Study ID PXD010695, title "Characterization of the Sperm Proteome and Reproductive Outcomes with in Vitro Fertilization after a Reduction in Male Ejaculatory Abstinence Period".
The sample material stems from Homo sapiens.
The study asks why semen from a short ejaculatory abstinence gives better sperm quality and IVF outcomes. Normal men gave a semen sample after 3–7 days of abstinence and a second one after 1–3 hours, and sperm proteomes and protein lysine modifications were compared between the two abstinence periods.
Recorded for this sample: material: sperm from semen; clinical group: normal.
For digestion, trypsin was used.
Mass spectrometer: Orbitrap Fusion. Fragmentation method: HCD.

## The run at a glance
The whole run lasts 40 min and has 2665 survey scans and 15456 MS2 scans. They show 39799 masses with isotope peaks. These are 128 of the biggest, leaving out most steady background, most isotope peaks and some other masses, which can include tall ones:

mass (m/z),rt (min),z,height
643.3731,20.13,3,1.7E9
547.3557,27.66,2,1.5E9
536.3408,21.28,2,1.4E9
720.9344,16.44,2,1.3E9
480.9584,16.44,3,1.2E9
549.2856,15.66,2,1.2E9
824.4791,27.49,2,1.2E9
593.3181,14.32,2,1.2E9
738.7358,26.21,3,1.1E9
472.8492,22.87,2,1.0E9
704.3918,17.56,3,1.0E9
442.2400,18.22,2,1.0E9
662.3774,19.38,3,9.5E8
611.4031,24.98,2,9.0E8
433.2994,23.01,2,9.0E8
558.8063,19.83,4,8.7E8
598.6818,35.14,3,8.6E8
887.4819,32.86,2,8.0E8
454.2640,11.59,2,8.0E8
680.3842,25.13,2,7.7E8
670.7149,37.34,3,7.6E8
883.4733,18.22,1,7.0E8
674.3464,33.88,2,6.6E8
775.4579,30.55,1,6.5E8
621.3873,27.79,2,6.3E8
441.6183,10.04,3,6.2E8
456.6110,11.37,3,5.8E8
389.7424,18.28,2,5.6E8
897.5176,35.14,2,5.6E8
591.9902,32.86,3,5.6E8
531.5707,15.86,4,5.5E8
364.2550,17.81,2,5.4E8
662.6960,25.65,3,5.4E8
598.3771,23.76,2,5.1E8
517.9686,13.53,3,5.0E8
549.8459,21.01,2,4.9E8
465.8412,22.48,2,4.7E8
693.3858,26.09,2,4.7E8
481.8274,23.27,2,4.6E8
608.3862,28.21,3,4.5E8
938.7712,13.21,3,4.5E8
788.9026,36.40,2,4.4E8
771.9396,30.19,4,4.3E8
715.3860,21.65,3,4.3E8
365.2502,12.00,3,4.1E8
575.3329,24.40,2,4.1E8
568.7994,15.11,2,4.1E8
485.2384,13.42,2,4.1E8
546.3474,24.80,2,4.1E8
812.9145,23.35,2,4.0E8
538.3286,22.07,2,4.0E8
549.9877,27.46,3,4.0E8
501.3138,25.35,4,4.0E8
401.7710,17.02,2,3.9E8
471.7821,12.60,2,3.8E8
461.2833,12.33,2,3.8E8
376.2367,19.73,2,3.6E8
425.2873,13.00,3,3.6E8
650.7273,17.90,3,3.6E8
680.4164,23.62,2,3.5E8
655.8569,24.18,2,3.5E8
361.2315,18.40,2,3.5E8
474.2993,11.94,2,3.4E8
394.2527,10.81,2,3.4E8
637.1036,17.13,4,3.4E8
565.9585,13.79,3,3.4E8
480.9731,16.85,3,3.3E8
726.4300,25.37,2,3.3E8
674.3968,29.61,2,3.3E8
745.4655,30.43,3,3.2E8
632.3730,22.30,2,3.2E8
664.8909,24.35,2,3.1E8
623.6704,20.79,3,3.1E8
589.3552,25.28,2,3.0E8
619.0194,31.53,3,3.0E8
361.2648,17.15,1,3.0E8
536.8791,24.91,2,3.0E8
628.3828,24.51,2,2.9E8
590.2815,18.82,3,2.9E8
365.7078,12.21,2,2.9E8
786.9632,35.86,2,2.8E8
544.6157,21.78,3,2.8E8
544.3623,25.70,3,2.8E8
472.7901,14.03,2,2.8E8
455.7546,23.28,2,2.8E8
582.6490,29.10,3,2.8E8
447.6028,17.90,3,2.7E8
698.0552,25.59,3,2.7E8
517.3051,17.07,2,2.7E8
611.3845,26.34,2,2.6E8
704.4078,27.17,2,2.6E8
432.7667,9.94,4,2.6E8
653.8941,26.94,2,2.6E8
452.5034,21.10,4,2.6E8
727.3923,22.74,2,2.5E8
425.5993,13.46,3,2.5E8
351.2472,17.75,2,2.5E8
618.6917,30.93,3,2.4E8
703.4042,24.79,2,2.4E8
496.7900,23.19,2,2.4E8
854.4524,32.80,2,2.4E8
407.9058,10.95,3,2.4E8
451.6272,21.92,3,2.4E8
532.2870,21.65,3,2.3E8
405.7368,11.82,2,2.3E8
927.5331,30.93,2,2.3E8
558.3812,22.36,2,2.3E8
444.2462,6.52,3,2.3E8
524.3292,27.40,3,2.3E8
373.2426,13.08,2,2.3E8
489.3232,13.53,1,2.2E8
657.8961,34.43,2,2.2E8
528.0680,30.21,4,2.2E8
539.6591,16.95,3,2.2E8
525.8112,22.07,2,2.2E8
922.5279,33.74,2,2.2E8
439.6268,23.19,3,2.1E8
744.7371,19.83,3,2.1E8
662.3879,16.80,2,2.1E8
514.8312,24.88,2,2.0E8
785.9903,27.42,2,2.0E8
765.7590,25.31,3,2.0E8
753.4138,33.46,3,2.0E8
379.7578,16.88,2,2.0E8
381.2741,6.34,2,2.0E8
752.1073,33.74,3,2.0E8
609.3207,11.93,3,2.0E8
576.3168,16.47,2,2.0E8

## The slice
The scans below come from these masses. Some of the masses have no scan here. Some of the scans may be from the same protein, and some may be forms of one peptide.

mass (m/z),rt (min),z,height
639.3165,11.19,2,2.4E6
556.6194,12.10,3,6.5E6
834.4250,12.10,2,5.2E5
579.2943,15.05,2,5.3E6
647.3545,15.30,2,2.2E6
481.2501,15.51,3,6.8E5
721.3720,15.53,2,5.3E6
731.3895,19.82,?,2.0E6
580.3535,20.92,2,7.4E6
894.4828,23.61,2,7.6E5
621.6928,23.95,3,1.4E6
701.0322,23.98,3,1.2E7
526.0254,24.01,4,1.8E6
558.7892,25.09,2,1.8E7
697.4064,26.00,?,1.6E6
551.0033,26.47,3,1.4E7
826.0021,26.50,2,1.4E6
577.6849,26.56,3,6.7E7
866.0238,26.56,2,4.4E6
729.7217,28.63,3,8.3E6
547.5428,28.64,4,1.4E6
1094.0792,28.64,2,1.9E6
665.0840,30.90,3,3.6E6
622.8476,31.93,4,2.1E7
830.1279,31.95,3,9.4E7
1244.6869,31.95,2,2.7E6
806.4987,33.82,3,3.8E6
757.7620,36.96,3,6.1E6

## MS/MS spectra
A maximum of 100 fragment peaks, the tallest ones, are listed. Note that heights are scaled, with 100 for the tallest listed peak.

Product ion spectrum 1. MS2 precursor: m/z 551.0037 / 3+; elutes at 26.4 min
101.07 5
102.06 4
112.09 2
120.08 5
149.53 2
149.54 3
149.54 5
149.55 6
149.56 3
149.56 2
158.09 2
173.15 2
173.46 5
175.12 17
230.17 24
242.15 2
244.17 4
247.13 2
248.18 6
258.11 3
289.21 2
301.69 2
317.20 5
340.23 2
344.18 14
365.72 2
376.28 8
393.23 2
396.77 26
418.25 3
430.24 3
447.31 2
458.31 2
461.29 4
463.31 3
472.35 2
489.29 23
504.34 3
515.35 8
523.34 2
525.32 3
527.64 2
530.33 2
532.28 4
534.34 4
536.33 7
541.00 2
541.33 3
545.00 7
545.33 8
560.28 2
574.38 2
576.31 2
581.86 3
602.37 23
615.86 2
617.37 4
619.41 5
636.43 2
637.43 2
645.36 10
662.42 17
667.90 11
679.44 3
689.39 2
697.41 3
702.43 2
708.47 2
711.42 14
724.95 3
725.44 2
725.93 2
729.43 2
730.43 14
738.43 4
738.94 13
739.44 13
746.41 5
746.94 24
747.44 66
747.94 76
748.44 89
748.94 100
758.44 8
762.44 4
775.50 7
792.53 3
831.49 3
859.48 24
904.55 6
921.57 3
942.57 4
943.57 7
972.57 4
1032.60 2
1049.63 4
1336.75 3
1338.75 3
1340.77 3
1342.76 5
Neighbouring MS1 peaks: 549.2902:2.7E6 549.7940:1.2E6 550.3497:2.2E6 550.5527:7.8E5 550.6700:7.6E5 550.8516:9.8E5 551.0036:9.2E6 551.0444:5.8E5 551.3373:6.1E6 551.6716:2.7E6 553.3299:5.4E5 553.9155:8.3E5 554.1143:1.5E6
Annotated peaks: 101.07 is Q immonium, 102.06 is E immonium, 112.09 is R-NH3 immonium, 120.08 is F immonium, 158.09 is y(1)-NH3, 175.12 is y(1), 230.17 is whole tag, 289.21 is a(1), 317.20 is b(1), 340.23 is y(3) 2+, 396.77 is y(4) 2+, 418.25 is b(2), 461.29 is y(5) 2+, 489.29 is b(3), 515.35 is y(2)-NH3, 525.32 is y(6) 2+, 545.00 is precursor-H2O 3+, 545.33 is precursor-NH3 3+, 581.86 is y(7) 2+, 602.37 is b(4), 662.42 is y(3)-NH3, 667.90 is y(9) 2+, 679.44 is y(3), 730.43 is b(5), 738.94 is b(9) 2+, 739.44 is b(9) 2+ iso1, 775.50 is y(4)-NH3, 792.53 is y(4), 859.48 is b(6), 904.55 is y(5)-NH3, 921.57 is y(5), 972.57 is b(7), 1032.60 is y(6)-NH3, 1049.63 is y(6)
Top candidate: [+229.1629]-STAIQELFK[+229.1629]R (99%)
Protein: Tubulin beta-4B chain (TUBB4B, P68371) (or a close relative)

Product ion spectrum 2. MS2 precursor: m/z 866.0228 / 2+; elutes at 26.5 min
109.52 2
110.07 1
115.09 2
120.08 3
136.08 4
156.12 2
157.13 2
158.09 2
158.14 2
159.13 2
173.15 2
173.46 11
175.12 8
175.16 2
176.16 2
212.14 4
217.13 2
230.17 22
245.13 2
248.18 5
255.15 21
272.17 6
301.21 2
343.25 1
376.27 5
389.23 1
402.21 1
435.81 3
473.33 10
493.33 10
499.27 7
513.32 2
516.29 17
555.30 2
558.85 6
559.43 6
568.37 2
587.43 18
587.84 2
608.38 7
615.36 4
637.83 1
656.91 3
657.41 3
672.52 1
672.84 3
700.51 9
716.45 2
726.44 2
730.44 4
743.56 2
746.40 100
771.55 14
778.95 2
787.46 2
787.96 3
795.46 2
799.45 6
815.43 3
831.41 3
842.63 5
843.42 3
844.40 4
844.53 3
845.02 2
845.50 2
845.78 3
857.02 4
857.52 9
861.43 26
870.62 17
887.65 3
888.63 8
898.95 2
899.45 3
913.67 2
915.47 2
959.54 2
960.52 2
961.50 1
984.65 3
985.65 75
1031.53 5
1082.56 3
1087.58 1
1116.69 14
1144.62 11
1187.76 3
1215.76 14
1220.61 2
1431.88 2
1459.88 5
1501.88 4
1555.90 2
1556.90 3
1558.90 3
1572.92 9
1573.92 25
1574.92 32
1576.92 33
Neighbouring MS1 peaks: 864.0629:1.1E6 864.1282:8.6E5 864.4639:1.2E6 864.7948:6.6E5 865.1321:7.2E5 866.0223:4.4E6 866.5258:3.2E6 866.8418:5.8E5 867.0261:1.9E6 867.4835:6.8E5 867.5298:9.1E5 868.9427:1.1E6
Annotated peaks: 120.08 is F immonium, 158.09 is y(1)-NH3, 175.12 is y(1), 217.13 is int. PF-CO, 230.17 is whole tag, 245.13 is int. PF, 255.15 is y(2)-NH3, 272.17 is y(2), 402.21 is y(3)-NH3, 493.33 is b(5) 2+, 499.27 is y(4)-NH3, 516.29 is y(4), 558.85 is b(6) 2+, 559.43 is a(1), 587.43 is b(1), 608.38 is b(7) 2+, 615.36 is y(5), 656.91 is b(8) 2+, 657.41 is b(8) 2+ iso1, 672.52 is a(2), 700.51 is b(2), 730.44 is b(9) 2+, 743.56 is a(3), 746.40 is y(6), 771.55 is b(3), 842.63 is a(4), 844.40 is y(7)-NH3, 857.02 is precursor-H2O 2+, 857.52 is precursor-NH3 2+, 861.43 is y(7), 870.62 is b(4), 985.65 is b(5), 1031.53 is y(9), 1116.69 is b(6), 1144.62 is y(10), 1187.76 is a(7), 1215.76 is b(7), 1431.88 is a(9), 1459.88 is b(9)
Top candidate: [+229.1629]-K[+229.1629]LAVN[+0.9840]MVPFPR (99%)
Protein: Tubulin beta-4B chain (TUBB4B, P68371) (or a close relative)

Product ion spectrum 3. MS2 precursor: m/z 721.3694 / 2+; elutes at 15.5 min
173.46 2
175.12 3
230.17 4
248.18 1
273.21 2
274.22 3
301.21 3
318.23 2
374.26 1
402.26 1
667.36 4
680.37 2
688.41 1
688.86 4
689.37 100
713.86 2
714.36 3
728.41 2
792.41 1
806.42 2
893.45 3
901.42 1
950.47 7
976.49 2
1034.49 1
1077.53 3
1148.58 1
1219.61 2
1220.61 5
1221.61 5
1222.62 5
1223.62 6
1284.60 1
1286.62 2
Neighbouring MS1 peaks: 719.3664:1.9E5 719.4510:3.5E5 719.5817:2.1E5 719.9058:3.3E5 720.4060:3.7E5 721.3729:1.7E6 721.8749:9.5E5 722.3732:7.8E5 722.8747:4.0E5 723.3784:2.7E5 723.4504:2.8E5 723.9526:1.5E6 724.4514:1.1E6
Annotated peaks: 175.12 is y(1), 230.17 is whole tag, 273.21 is a(1), 301.21 is b(1), 374.26 is a(2), 402.26 is b(2), 689.37 is precursor-CH4SO 2+, 728.41 is b(6)-CH4SO, 792.41 is b(6), 806.42 is y(7), 893.45 is b(7), 976.49 is b(8)-H2O, 1077.53 is y(10)-CH4SO
Top candidate: [+229.1629]-ATM[+15.9949]SGVTTC[+57.0215]LR (85%) or other (15%)
Protein: Tubulin beta-4B chain (TUBB4B, P68371) (or a close relative)

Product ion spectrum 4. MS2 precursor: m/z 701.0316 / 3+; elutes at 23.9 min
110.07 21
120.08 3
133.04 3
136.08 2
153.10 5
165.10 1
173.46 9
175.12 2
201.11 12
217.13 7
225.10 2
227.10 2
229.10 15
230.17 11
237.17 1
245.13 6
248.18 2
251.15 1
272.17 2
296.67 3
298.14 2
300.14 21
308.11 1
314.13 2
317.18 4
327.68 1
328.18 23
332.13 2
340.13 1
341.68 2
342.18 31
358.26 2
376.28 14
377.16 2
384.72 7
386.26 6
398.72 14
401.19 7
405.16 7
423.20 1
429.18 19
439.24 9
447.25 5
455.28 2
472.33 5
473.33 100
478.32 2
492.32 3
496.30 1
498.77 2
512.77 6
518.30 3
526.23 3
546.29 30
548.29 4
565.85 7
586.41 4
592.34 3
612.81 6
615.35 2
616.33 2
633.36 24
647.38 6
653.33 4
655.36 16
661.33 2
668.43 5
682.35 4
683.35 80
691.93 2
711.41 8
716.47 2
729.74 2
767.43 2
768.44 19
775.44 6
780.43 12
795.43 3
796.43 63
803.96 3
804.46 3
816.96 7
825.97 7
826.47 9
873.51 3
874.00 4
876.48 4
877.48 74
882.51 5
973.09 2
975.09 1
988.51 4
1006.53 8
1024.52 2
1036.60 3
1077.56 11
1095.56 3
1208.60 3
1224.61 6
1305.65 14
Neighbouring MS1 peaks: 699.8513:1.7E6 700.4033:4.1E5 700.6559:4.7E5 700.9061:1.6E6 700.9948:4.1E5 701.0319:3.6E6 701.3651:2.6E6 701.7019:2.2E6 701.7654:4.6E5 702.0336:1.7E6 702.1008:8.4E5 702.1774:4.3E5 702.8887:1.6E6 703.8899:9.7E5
Annotated peaks: 110.07 is H immonium, 120.08 is F immonium, 133.04 is C(cam) immonium, 201.11 is int. PM-CO, 217.13 is int. PF-CO, 227.10 is int. EP, 229.10 is int. PM, 230.17 is whole tag, 237.17 is y(2) 2+, 245.13 is int. PF, 251.15 is int. HI, 298.14 is int. AEP, 300.14 is int. PMA, 308.11 is int. FC[+57.0215], 317.18 is y(3) 2+, 332.13 is int. MAE, 342.18 is b(4) 2+, 358.26 is a(2), 376.28 is y(1), 386.26 is b(2), 398.72 is b(5) 2+, 405.16 is int. PFC[+57.0215], 429.18 is int. PMAE, 439.24 is y(5) 2+, 447.25 is b(6) 2+, 473.33 is y(2), 512.77 is b(7) 2+, 518.30 is a(3), 526.23 is int. PMAEP, 546.29 is b(3), 548.29 is b(8) 2+, 612.81 is b(9) 2+, 615.35 is y(3)-H2O, 616.33 is y(3)-NH3, 633.36 is y(3), 653.33 is y(9) 2+, 655.36 is a(4), 661.33 is b(10) 2+, 683.35 is b(4), 768.44 is a(5), 780.43 is y(4), 796.43 is b(5), 877.48 is y(5), 988.51 is y(6)-H2O, 1006.53 is y(6), 1024.52 is b(7), 1077.56 is y(7), 1095.56 is b(8), 1208.60 is y(8), 1224.61 is b(9), 1305.65 is y(9)
Top candidate: [+229.1629]-GVC[+57.0215]HIPMAEPFC[+57.0215]PK[+229.1629] (99%)
Protein: S-methyl-5'-thioadenosine phosphorylase (MTAP, Q13126)

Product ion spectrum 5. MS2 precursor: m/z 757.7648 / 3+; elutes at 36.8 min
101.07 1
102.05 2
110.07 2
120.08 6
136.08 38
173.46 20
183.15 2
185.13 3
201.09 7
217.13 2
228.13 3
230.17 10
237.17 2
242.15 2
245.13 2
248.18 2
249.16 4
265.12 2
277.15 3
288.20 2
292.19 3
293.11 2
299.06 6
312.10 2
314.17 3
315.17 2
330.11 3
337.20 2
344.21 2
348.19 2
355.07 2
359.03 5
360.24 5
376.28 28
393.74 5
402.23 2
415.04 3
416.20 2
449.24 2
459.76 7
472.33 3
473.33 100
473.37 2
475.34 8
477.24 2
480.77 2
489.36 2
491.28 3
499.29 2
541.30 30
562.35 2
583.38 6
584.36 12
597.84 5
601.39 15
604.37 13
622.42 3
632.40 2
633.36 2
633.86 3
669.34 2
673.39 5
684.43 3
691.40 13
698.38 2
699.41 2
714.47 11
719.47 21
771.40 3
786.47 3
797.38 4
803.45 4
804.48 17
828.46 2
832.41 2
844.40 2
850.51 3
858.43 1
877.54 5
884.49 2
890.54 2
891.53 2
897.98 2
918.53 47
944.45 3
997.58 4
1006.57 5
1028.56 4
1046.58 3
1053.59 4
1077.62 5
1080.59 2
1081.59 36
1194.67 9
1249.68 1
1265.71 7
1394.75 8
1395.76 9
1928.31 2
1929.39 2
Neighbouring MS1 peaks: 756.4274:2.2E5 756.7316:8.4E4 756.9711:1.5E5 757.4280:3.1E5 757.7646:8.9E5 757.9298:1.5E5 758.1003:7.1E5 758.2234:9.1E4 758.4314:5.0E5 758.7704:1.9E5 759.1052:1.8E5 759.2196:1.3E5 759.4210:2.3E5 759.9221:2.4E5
Annotated peaks: 101.07 is Q immonium, 102.05 is E immonium, 120.08 is F immonium, 136.08 is Y immonium, 185.13 is int. LA, 201.09 is int. AE, 228.13 is int. LN, 230.17 is whole tag, 237.17 is y(2) 2+, 242.15 is int. LQ, 249.16 is int. YL-CO, 265.12 is int. EY-CO, 277.15 is int. YL, 293.11 is int. EY, 314.17 is int. LAE, 315.17 is int. SLN, 344.21 is b(1), 348.19 is int. FLS, 376.28 is y(1), 473.33 is y(2), 477.24 is int. YLAE, 491.28 is b(2), 583.38 is y(3)-H2O, 584.36 is y(3)-NH3, 601.39 is y(3), 604.37 is b(3), 673.39 is b(4)-H2O, 691.40 is b(4), 714.47 is y(4), 786.47 is b(5)-H2O, 804.48 is b(5), 877.54 is y(5), 918.53 is b(6), 1006.57 is y(6), 1053.59 is a(7), 1077.62 is y(7), 1081.59 is b(7), 1194.67 is b(8), 1265.71 is b(9), 1394.75 is b(10), 1395.76 is b(10) iso1
Top candidate: [+229.1629]-NFLSLNYLAEYLQPK[+229.1629] (99%)
Protein: Transforming growth factor beta receptor type 3 (TGFBR3, Q03167)

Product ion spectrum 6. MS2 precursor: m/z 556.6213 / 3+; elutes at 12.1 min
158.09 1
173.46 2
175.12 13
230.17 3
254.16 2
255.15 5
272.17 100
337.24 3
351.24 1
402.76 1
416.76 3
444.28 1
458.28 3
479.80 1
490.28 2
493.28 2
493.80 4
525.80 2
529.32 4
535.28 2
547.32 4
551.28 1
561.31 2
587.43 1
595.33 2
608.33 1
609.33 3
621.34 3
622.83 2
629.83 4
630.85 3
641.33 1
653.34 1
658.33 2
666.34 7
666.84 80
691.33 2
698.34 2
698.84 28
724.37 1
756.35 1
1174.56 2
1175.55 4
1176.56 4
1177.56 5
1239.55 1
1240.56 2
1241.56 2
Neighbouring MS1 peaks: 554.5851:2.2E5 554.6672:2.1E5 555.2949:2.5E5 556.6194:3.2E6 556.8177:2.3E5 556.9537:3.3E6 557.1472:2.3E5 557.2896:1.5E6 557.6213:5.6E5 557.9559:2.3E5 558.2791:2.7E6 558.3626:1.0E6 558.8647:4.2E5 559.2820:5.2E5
Annotated peaks: 158.09 is y(1)-NH3, 175.12 is y(1), 230.17 is whole tag, 254.16 is y(2)-H2O, 255.15 is y(2)-NH3, 272.17 is y(2), 351.24 is b(2) 2+, 416.76 is b(3) 2+, 490.28 is b(4) 2+, 525.80 is b(5) 2+, 535.28 is precursor-CH4SO 3+, 561.31 is b(6) 2+, 587.43 is b(1), 641.33 is b(7) 2+, 698.84 is b(8) 2+
Top candidate: [+229.1629]-K[+229.1629]NMM[+15.9949]AAC[+57.0215]DPR (95%) or [+229.1629]-K[+229.1629]NM[+15.9949]MAAC[+57.0215]DPR (5%)
These differ only in where the modification sits.
Protein: Tubulin beta-4B chain (TUBB4B, P68371) (or a close relative)

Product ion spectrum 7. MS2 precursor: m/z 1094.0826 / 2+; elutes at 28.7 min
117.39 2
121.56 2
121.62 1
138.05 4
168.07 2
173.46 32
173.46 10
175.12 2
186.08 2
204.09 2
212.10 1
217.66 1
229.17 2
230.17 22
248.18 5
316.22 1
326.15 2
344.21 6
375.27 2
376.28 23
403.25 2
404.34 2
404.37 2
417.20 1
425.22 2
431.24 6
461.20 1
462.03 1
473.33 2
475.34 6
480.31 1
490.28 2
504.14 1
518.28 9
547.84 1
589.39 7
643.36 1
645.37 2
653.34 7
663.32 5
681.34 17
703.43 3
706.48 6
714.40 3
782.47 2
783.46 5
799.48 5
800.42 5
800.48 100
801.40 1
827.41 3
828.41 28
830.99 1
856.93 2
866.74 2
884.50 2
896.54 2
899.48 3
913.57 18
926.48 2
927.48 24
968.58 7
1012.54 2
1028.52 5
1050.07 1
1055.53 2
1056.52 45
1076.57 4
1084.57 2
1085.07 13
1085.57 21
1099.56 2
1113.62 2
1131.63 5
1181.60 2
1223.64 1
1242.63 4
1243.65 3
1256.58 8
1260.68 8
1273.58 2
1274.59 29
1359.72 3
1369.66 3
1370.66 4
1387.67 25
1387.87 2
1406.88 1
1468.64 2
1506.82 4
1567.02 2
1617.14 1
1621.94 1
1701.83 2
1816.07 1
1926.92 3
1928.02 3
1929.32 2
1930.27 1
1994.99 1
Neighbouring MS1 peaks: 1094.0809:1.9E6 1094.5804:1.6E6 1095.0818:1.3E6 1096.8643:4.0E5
Annotated peaks: 212.10 is int. PN, 230.17 is whole tag, 316.22 is a(1), 326.15 is int. PNN, 344.21 is b(1), 376.28 is y(1), 403.25 is a(2), 425.22 is int. PNNV, 431.24 is b(2), 461.20 is int. EW[+31.9898]I, 475.34 is y(2), 490.28 is a(3), 518.28 is b(3), 589.39 is y(3), 653.34 is a(4), 681.34 is b(4), 703.43 is y(4), 783.46 is y(5)-NH3, 800.42 is a(5), 800.48 is y(5), 828.41 is b(5), 896.54 is y(6)-NH3, 899.48 is a(6), 913.57 is y(6), 927.48 is b(6), 1028.52 is a(7), 1056.52 is b(7), 1085.07 is precursor-H2O 2+, 1085.57 is precursor-NH3 2+, 1131.63 is y(7), 1243.65 is y(8)-NH3, 1256.58 is b(8)-H2O, 1260.68 is y(8), 1274.59 is b(8), 1369.66 is b(9)-H2O, 1370.66 is b(9)-NH3, 1387.67 is b(9), 1506.82 is y(10)
Top candidate: [+229.1629]-NSSYFVEW[+31.9898]IPNNVK[+229.1629] (90%)
Protein: Tubulin beta-4B chain (TUBB4B, P68371) (or a close relative)

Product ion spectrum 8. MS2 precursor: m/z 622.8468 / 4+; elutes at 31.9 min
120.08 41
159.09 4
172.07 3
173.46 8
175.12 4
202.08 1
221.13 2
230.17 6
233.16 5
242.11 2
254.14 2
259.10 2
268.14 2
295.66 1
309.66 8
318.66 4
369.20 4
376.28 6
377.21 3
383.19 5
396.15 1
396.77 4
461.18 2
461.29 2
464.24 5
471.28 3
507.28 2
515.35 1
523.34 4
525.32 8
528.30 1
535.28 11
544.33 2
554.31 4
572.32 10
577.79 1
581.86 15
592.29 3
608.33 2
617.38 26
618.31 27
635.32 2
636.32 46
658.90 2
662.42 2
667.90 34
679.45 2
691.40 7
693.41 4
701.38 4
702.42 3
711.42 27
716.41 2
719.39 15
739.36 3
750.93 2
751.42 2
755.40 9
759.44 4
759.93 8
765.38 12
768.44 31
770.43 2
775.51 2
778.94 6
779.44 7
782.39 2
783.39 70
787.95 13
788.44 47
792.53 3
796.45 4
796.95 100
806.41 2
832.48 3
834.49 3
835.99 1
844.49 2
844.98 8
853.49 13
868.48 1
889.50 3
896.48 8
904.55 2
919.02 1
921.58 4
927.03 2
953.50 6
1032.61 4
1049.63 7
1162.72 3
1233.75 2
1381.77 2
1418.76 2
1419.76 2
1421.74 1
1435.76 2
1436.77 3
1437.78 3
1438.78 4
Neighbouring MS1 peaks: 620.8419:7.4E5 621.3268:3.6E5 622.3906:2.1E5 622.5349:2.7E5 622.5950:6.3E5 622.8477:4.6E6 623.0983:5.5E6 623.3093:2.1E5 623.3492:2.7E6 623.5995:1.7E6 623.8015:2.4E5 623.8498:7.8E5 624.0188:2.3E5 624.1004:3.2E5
Compared with scan 1, this peptide measures about 837.37 Da heavier. Recurring here: that scan's y(4), y(4) 2+, y(5), y(5) 2+, y(6), y(6) 2+, y(7) 2+ and y(9) 2+.
Annotated peaks: 120.08 is F immonium, 172.07 is int. GN, 175.12 is y(1), 202.08 is int. NS, 230.17 is whole tag, 259.10 is int. GNS, 377.21 is b(1), 396.77 is y(4) 2+, 461.29 is y(5) 2+, 464.24 is b(2), 471.28 is b(3)-CH4SO, 507.28 is a(3), 515.35 is y(2)-NH3, 525.32 is y(6) 2+, 535.28 is b(3), 572.32 is b(4)-CH4SO, 581.86 is y(7) 2+, 608.33 is a(4), 617.38 is y(8) 2+, 618.31 is b(4)-H2O, 636.32 is b(4), 658.90 is y(9)-H2O 2+, 662.42 is y(3)-NH3, 667.90 is y(9) 2+, 679.45 is y(3), 702.42 is y(10)-H2O 2+, 711.42 is y(10) 2+, 719.39 is b(5)-CH4SO, 755.40 is a(5), 759.44 is y(11)-H2O 2+, 759.93 is y(11)-NH3 2+, 765.38 is b(5)-H2O, 768.44 is y(11) 2+, 775.51 is y(4)-NH3, 783.39 is b(5), 787.95 is y(12)-H2O 2+, 788.44 is y(12)-NH3 2+, 792.53 is y(4), 796.95 is y(12) 2+, 832.48 is b(6)-CH4SO, 844.49 is y(13)-H2O 2+, 844.98 is y(13)-NH3 2+, 853.49 is y(13) 2+, 868.48 is a(6), 889.50 is b(7)-CH4SO, 896.48 is b(6), 904.55 is y(5)-NH3, 921.58 is y(5), 927.03 is y(14) 2+, 953.50 is b(7), 1032.61 is y(6)-NH3, 1049.63 is y(6), 1162.72 is y(7), 1233.75 is y(8), 1421.74 is b(12)-H2O
Top candidate: [+229.1629]-M[+15.9949]SATFIGNSTAIQELFK[+229.1629]R (95%)
Protein: Tubulin beta-4B chain (TUBB4B, P68371) (or a close relative)

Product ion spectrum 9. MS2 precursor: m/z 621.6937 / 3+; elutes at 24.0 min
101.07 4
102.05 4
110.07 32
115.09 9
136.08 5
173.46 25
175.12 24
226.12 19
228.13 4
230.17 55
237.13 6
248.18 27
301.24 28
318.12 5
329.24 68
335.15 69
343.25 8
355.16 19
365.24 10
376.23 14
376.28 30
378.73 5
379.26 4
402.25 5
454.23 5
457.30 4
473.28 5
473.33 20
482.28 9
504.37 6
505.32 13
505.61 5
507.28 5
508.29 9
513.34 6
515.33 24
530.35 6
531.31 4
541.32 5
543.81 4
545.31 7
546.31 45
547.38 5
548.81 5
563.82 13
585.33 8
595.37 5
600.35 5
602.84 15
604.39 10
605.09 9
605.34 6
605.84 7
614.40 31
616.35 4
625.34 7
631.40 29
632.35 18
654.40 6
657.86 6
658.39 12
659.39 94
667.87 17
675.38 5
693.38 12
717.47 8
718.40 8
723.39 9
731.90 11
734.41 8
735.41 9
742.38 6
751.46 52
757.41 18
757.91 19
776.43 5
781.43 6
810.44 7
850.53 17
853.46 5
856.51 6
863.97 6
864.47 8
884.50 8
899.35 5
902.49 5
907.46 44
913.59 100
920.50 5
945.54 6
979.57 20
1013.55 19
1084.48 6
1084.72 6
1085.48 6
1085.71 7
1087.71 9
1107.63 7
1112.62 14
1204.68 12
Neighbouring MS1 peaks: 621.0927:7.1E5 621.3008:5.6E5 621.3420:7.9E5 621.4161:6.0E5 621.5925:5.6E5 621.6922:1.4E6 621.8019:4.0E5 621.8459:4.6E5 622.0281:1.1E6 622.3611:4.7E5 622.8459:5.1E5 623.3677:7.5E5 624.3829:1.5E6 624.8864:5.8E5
Annotated peaks: 101.07 is Q immonium, 102.05 is E immonium, 110.07 is H immonium, 175.12 is y(1), 230.17 is whole tag, 355.16 is int. PQE, 376.23 is y(6) 2+, 402.25 is y(3), 454.23 is int. PQEV, 515.33 is y(4), 545.31 is y(9)-H2O 2+, 546.31 is b(4), 602.84 is y(10) 2+, 614.40 is y(5), 625.34 is b(10) 2+, 631.40 is a(5), 659.39 is b(5), 751.46 is y(6), 850.53 is y(7), 856.51 is a(7), 884.50 is b(7), 979.57 is y(8), 1013.55 is b(8), 1107.63 is y(9), 1112.62 is b(9), 1204.68 is y(10)
Top candidate: [+229.1629]-GTTGLPQEVHVLNLR (99%)
Protein: Transforming growth factor beta receptor type 3 (TGFBR3, Q03167)

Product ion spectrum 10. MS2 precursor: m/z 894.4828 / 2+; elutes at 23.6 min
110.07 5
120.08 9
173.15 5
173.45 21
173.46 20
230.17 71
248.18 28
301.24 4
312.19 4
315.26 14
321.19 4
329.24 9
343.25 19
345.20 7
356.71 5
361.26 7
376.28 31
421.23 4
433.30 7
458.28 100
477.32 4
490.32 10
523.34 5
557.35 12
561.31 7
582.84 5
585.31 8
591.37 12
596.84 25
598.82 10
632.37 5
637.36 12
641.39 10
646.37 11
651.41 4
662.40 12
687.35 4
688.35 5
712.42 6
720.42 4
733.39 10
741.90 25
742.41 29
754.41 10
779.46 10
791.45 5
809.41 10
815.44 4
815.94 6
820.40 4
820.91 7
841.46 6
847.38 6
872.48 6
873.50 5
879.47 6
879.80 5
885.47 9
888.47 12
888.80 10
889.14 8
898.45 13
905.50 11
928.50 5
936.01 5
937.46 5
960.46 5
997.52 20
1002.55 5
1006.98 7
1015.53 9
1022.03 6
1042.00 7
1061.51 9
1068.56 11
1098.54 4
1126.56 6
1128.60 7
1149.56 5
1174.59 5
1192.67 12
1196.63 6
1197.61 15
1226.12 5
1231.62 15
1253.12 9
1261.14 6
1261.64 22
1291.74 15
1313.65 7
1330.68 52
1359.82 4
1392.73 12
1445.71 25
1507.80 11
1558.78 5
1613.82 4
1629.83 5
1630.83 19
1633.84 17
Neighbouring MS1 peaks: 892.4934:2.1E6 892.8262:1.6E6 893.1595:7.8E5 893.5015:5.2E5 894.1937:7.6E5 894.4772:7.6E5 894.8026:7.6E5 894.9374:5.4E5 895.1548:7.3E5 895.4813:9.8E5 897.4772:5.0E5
Annotated peaks: 230.17 is whole tag, 315.26 is a(1), 343.25 is b(1), 376.28 is y(1), 433.30 is y(2), 458.28 is b(2), 490.32 is y(3), 557.35 is b(3), 591.37 is y(4), 662.40 is y(5), 720.42 is b(4), 791.45 is y(6), 885.47 is precursor-H2O 2+, 888.47 is y(7)-NH3, 905.50 is y(7), 997.52 is b(6), 1068.56 is y(8), 1126.56 is b(7), 1197.61 is b(8), 1231.62 is y(9), 1313.65 is y(10)-NH3, 1330.68 is y(10), 1445.71 is y(11)
Top candidate: [+229.1629]-IN[+0.9840]VYYNEATGGK[+229.1629] (99%)
Protein: Tubulin beta-4B chain (TUBB4B, P68371)

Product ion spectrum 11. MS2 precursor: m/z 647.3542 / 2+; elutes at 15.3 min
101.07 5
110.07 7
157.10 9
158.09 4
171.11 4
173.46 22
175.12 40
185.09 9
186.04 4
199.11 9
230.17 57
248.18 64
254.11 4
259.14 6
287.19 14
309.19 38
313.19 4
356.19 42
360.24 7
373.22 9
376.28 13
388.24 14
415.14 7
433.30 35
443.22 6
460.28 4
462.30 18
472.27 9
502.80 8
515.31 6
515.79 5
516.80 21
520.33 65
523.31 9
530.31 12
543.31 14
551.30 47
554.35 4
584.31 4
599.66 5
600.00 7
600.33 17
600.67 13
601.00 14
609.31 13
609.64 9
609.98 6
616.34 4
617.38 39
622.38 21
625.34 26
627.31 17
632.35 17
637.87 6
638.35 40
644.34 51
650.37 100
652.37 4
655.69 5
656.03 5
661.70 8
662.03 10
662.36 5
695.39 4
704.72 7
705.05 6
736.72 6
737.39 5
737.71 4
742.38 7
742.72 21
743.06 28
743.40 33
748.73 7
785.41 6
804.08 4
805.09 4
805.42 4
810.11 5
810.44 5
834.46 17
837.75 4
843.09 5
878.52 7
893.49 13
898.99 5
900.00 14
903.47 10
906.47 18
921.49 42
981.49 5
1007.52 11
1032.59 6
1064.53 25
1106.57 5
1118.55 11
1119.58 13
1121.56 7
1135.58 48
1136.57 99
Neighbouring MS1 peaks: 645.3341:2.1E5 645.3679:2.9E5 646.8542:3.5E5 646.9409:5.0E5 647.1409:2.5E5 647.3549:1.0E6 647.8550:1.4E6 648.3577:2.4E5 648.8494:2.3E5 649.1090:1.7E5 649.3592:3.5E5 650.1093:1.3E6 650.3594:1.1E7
Annotated peaks: 158.09 is y(1)-NH3, 175.12 is y(1), 230.17 is whole tag, 259.14 is y(2)-NH3, 287.19 is b(1), 356.19 is y(3)-NH3, 360.24 is a(2), 373.22 is y(3), 388.24 is b(2), 443.22 is y(4)-NH3, 523.31 is a(3), 551.30 is b(3), 622.38 is a(4), 627.31 is y(6)-NH3, 638.35 is precursor-H2O 2+, 644.34 is y(6), 650.37 is b(4), 743.40 is y(7), 834.46 is b(6), 893.49 is a(7), 903.47 is b(7)-H2O, 906.47 is y(8), 921.49 is b(7), 1007.52 is y(9)
Top candidate: [+229.1629]-GTYVPSSPTR (99%)
Protein: WD repeat domain phosphoinositide-interacting protein 2 (WIPI2, Q9Y4P8)

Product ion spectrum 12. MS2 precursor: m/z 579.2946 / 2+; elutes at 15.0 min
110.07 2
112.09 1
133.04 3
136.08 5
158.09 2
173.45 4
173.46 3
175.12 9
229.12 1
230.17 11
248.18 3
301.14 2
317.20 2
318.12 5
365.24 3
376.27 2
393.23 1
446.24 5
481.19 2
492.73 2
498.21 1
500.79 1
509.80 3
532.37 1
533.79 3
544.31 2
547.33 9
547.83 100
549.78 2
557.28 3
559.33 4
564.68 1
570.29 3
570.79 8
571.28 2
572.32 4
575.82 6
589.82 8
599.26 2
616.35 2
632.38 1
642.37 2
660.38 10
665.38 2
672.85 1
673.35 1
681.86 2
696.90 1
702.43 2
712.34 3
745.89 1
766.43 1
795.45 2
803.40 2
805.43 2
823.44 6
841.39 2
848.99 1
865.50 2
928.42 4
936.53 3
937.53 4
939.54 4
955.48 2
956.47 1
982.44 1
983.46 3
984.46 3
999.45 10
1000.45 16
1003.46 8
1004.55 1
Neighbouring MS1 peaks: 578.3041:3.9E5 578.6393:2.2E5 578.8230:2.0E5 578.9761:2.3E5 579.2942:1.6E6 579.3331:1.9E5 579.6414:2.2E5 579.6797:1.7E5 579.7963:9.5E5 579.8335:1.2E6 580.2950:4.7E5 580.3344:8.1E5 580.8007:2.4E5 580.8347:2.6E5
Annotated peaks: 112.09 is R-NH3 immonium, 133.04 is C(cam) immonium, 136.08 is Y immonium, 158.09 is y(1)-NH3, 175.12 is y(1), 230.17 is whole tag, 317.20 is b(1), 318.12 is y(2)-NH3, 446.24 is b(2), 481.19 is y(3)-NH3, 498.21 is y(3), 559.33 is b(3), 570.29 is precursor-H2O 2+, 570.79 is precursor-NH3 2+, 599.26 is y(4), 632.38 is a(4), 642.37 is b(4)-H2O, 660.38 is b(4), 712.34 is y(5), 795.45 is a(5), 805.43 is b(5)-H2O, 823.44 is b(5), 841.39 is y(6)
Top candidate: [+229.1629]-SEITYC[+57.0215]R (99%)
Protein: ATP-dependent RNA helicase DHX29 (DHX29, Q7Z478)

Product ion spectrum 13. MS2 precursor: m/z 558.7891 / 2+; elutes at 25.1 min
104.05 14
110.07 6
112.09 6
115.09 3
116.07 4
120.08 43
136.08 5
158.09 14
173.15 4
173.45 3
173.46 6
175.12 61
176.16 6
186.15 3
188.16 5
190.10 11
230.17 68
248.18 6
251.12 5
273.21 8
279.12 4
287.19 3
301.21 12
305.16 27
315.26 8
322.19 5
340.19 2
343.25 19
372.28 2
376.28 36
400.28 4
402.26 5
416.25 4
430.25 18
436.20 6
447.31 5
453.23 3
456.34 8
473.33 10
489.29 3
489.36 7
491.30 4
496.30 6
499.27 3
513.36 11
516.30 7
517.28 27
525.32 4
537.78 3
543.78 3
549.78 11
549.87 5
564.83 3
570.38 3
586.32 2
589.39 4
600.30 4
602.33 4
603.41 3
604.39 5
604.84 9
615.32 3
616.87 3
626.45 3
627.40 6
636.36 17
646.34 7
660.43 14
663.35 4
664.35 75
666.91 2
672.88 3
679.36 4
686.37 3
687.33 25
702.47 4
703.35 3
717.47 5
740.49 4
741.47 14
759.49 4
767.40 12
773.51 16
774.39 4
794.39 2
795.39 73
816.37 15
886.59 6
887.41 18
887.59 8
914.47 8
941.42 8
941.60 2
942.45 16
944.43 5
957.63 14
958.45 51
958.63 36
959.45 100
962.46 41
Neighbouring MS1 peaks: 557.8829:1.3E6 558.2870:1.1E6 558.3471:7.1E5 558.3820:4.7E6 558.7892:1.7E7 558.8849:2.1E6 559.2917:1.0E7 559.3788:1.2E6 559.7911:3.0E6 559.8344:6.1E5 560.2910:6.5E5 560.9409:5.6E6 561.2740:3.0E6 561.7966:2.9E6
Annotated peaks: 104.05 is M immonium, 112.09 is R-NH3 immonium, 120.08 is F immonium, 158.09 is y(1)-NH3, 175.12 is y(1), 230.17 is whole tag, 273.21 is a(1), 301.21 is b(1), 305.16 is y(2)-NH3, 322.19 is y(2), 402.26 is a(2), 430.25 is b(2), 436.20 is y(3)-NH3, 453.23 is y(3), 489.29 is a(3), 499.27 is b(3)-H2O, 517.28 is b(3), 549.78 is precursor-H2O 2+, 600.30 is y(4), 636.36 is a(4), 646.34 is b(4)-H2O, 664.35 is b(4), 687.33 is y(5), 767.40 is a(5), 795.39 is b(5), 816.37 is y(6)
Top candidate: [+229.1629]-AESFMFR (99%)
Protein: S-methyl-5'-thioadenosine phosphorylase (MTAP, Q13126)

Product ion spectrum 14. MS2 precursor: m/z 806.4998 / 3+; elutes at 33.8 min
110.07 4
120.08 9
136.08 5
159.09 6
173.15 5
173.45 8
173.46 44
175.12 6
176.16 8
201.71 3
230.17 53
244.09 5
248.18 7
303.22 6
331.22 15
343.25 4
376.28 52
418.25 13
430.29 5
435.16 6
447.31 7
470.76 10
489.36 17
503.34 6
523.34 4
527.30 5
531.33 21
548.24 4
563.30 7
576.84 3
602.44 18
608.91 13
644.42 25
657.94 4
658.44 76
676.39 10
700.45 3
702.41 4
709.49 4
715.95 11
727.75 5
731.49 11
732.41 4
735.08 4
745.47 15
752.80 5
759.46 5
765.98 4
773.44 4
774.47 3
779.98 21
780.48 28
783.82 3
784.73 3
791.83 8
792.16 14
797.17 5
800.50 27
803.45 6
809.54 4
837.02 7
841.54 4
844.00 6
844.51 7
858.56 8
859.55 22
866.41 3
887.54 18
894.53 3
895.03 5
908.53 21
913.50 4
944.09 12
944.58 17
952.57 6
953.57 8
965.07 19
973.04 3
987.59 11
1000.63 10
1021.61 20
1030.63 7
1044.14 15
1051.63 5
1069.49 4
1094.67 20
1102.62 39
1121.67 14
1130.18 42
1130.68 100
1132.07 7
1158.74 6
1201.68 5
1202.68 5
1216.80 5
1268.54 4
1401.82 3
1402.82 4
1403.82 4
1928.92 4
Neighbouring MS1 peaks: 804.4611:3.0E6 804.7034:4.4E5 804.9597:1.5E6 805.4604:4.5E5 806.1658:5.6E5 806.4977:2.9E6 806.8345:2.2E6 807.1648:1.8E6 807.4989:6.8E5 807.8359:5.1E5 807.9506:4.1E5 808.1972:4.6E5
Annotated peaks: 230.17 is whole tag, 303.22 is a(1), 331.22 is b(1), 376.28 is y(1), 418.25 is b(2), 489.36 is y(2), 503.34 is a(3), 531.33 is b(3), 602.44 is y(3), 608.91 is y(6) 2+, 644.42 is b(4), 658.44 is y(7) 2+, 715.95 is y(8) 2+, 731.49 is y(4), 745.47 is b(5), 779.98 is b(10) 2+, 780.48 is y(9) 2+, 800.50 is precursor-H2O 3+, 837.02 is y(10) 2+, 841.54 is y(5)-H2O, 844.00 is b(11) 2+, 844.51 is b(11) 2+ iso1, 858.56 is b(6), 859.55 is y(5), 887.54 is y(11) 2+, 908.53 is b(12) 2+, 944.09 is y(12) 2+, 944.58 is y(12) 2+ iso1, 965.07 is b(13) 2+, 987.59 is b(7), 1000.63 is y(13) 2+, 1021.61 is b(14) 2+, 1044.14 is y(14) 2+, 1102.62 is b(8), 1201.68 is b(9), 1202.68 is b(9) iso1, 1216.80 is y(6)
Top candidate: [+229.1629]-TSLLTLEDVK[+229.1629]QELIK[+229.1629] (99%)
Protein: ATP-dependent RNA helicase DHX29 (DHX29, Q7Z478)
Another precursor seems to contribute: [+229.1629]-GPLLVQDVVFTDEMAHFDR, 3+, precursor 806.75. Ions: 175.12 is y(1), 709.49 is b(5), 952.57 is b(7), 1051.63 is b(8), 1268.54 is y(10)

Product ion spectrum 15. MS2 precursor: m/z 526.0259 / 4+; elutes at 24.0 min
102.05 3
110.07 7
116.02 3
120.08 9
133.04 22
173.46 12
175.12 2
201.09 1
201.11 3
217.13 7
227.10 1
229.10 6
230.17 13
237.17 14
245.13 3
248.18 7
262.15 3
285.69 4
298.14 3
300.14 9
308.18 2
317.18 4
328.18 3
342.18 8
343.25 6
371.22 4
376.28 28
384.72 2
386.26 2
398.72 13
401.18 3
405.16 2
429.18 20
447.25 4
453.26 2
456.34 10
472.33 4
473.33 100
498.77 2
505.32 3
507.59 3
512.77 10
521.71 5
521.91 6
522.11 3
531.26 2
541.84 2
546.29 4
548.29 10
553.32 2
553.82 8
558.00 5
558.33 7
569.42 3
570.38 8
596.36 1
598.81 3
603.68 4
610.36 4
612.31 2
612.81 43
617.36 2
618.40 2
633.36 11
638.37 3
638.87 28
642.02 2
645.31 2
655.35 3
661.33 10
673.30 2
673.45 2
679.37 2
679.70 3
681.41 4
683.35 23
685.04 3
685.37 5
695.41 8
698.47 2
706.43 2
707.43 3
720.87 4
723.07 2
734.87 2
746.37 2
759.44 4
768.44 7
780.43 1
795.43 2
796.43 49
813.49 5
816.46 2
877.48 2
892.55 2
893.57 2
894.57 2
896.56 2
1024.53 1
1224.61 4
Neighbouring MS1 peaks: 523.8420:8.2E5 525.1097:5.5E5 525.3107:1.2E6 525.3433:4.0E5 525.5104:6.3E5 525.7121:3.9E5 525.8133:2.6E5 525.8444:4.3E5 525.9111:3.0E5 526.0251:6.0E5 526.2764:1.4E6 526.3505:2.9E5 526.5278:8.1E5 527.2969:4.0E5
Same neutral mass as scan 4, in a different charge state and at about the same time. Recurring here: that scan's b(10) 2+, y(1), y(2), y(2) 2+, y(3), y(3) 2+, y(4) and y(5).
Annotated peaks: 102.05 is E immonium, 110.07 is H immonium, 120.08 is F immonium, 133.04 is C(cam) immonium, 201.09 is int. AE, 201.11 is int. PM-CO, 217.13 is int. PF-CO, 227.10 is int. EP, 229.10 is int. PM, 230.17 is whole tag, 237.17 is y(2) 2+, 245.13 is int. PF, 298.14 is int. AEP, 300.14 is int. PMA, 317.18 is y(3) 2+, 342.18 is b(4) 2+, 376.28 is y(1), 386.26 is b(2), 398.72 is b(5) 2+, 405.16 is int. PFC[+57.0215], 429.18 is int. PMAE, 447.25 is b(6) 2+, 473.33 is y(2), 512.77 is b(7) 2+, 546.29 is b(3), 548.29 is b(8) 2+, 612.81 is b(9) 2+, 633.36 is y(3), 655.35 is a(4), 661.33 is b(10) 2+, 673.30 is int. PMAEPF, 683.35 is b(4), 734.87 is b(11) 2+, 768.44 is a(5), 780.43 is y(4), 796.43 is b(5), 877.48 is y(5), 1024.53 is b(7), 1224.61 is b(9)
Top candidate: [+229.1629]-GVC[+57.0215]HIPMAEPFC[+57.0215]PK[+229.1629] (99%)
Protein: S-methyl-5'-thioadenosine phosphorylase (MTAP, Q13126)

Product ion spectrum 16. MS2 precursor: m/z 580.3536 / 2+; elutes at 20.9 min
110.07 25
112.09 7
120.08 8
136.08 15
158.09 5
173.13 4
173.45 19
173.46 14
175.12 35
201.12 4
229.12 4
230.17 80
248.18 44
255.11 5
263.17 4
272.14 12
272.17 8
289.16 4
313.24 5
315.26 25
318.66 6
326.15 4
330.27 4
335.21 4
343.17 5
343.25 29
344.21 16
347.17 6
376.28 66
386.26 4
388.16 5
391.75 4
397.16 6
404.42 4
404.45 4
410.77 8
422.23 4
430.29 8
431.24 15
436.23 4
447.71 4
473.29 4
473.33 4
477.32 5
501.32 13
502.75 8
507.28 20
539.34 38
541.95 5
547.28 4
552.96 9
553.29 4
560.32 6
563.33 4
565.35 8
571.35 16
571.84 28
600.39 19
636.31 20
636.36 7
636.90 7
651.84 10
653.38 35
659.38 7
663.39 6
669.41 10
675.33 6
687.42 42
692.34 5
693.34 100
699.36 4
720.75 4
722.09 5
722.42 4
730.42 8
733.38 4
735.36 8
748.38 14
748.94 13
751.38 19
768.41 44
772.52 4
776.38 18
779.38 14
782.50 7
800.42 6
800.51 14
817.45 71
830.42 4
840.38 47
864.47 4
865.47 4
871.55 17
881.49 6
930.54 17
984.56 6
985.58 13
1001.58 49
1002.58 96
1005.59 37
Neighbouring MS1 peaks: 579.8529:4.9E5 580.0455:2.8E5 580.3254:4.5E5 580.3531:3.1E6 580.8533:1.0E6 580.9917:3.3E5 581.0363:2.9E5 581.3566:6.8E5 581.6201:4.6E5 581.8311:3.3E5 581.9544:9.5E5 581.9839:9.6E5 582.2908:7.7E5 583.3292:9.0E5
Annotated peaks: 112.09 is R-NH3 immonium, 158.09 is y(1)-NH3, 175.12 is y(1), 230.17 is whole tag, 272.14 is y(2)-NH3, 289.16 is y(2), 315.26 is a(1), 343.17 is y(3)-NH3, 343.25 is b(1), 430.29 is b(2), 473.29 is y(4), 473.33 is a(3), 501.32 is b(3), 560.32 is y(5), 571.35 is precursor-H2O 2+, 571.84 is precursor-NH3 2+, 600.39 is b(4), 659.38 is y(6), 669.41 is b(5)-H2O, 687.42 is b(5), 730.42 is y(7), 772.52 is a(6), 782.50 is b(6)-H2O, 800.51 is b(6), 817.45 is y(8), 871.55 is b(7), 985.58 is b(8)
Top candidate: [+229.1629]-ISAVSLANR (99%)
Protein: ATP-dependent RNA helicase DHX29 (DHX29, Q7Z478)

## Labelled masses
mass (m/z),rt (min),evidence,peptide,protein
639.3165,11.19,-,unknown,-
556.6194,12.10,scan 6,[+229.1629]-K[+229.1629]NMM[+15.9949]AAC[+57.0215]DPR (site uncertain),TUBB4B (or a close relative)
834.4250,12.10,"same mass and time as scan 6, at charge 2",[+229.1629]-K[+229.1629]NMM[+15.9949]AAC[+57.0215]DPR (site uncertain),TUBB4B (or a close relative)
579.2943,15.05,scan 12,[+229.1629]-SEITYC[+57.0215]R,DHX29
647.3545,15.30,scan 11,[+229.1629]-GTYVPSSPTR,WIPI2
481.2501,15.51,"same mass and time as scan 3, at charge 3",[+229.1629]-ATM[+15.9949]SGVTTC[+57.0215]LR,TUBB4B (or a close relative)
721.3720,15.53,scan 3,[+229.1629]-ATM[+15.9949]SGVTTC[+57.0215]LR,TUBB4B (or a close relative)
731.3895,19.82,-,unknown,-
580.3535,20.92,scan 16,[+229.1629]-ISAVSLANR,DHX29
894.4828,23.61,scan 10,[+229.1629]-IN[+0.9840]VYYNEATGGK[+229.1629],TUBB4B
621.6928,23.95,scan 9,[+229.1629]-GTTGLPQEVHVLNLR,TGFBR3
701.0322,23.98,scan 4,[+229.1629]-GVC[+57.0215]HIPMAEPFC[+57.0215]PK[+229.1629],MTAP
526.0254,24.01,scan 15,[+229.1629]-GVC[+57.0215]HIPMAEPFC[+57.0215]PK[+229.1629],MTAP
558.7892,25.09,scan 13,[+229.1629]-AESFMFR,MTAP
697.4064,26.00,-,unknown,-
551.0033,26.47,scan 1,[+229.1629]-STAIQELFK[+229.1629]R,TUBB4B (or a close relative)
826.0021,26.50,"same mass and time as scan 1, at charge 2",[+229.1629]-STAIQELFK[+229.1629]R,TUBB4B (or a close relative)
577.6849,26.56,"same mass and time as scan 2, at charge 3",[+229.1629]-K[+229.1629]LAVN[+0.9840]MVPFPR,TUBB4B (or a close relative)
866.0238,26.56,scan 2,[+229.1629]-K[+229.1629]LAVN[+0.9840]MVPFPR,TUBB4B (or a close relative)
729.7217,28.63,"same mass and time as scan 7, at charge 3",[+229.1629]-NSSYFVEW[+31.9898]IPNNVK[+229.1629],TUBB4B (or a close relative)
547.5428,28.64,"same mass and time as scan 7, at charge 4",[+229.1629]-NSSYFVEW[+31.9898]IPNNVK[+229.1629],TUBB4B (or a close relative)
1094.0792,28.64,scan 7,[+229.1629]-NSSYFVEW[+31.9898]IPNNVK[+229.1629],TUBB4B (or a close relative)
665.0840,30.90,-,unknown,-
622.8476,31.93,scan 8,[+229.1629]-M[+15.9949]SATFIGNSTAIQELFK[+229.1629]R,TUBB4B (or a close relative)
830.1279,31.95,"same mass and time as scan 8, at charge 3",[+229.1629]-M[+15.9949]SATFIGNSTAIQELFK[+229.1629]R,TUBB4B (or a close relative)
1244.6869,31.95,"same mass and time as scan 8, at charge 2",[+229.1629]-M[+15.9949]SATFIGNSTAIQELFK[+229.1629]R,TUBB4B (or a close relative)
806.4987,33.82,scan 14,[+229.1629]-TSLLTLEDVK[+229.1629]QELIK[+229.1629],DHX29
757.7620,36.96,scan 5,[+229.1629]-NFLSLNYLAEYLQPK[+229.1629],TGFBR3

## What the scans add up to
- Scans 1, 2, 3, 6, 7, 8 and 10: 7 peptides of Tubulin beta-4B chain (TUBB4B, P68371). These scans cover residues 47-58, 231-241, 252-262, 297-306, 337-350 and 363-380 of its 445 residues. 6 of the peptides could also come from a close relative.
- Scans 4, 13 and 15: 2 peptides of S-methyl-5'-thioadenosine phosphorylase (MTAP, Q13126). These scans cover residues 134-147 and 181-187 of its 283 residues.
- Scans 5 and 9: 2 peptides of Transforming growth factor beta receptor type 3 (TGFBR3, Q03167). These scans cover residues 56-70 and 202-216 of its 851 residues.
- Scans 12, 14 and 16: 3 peptides of ATP-dependent RNA helicase DHX29 (DHX29, Q7Z478). These scans cover residues 633-641, 1156-1162 and 1169-1183 of its 1369 residues.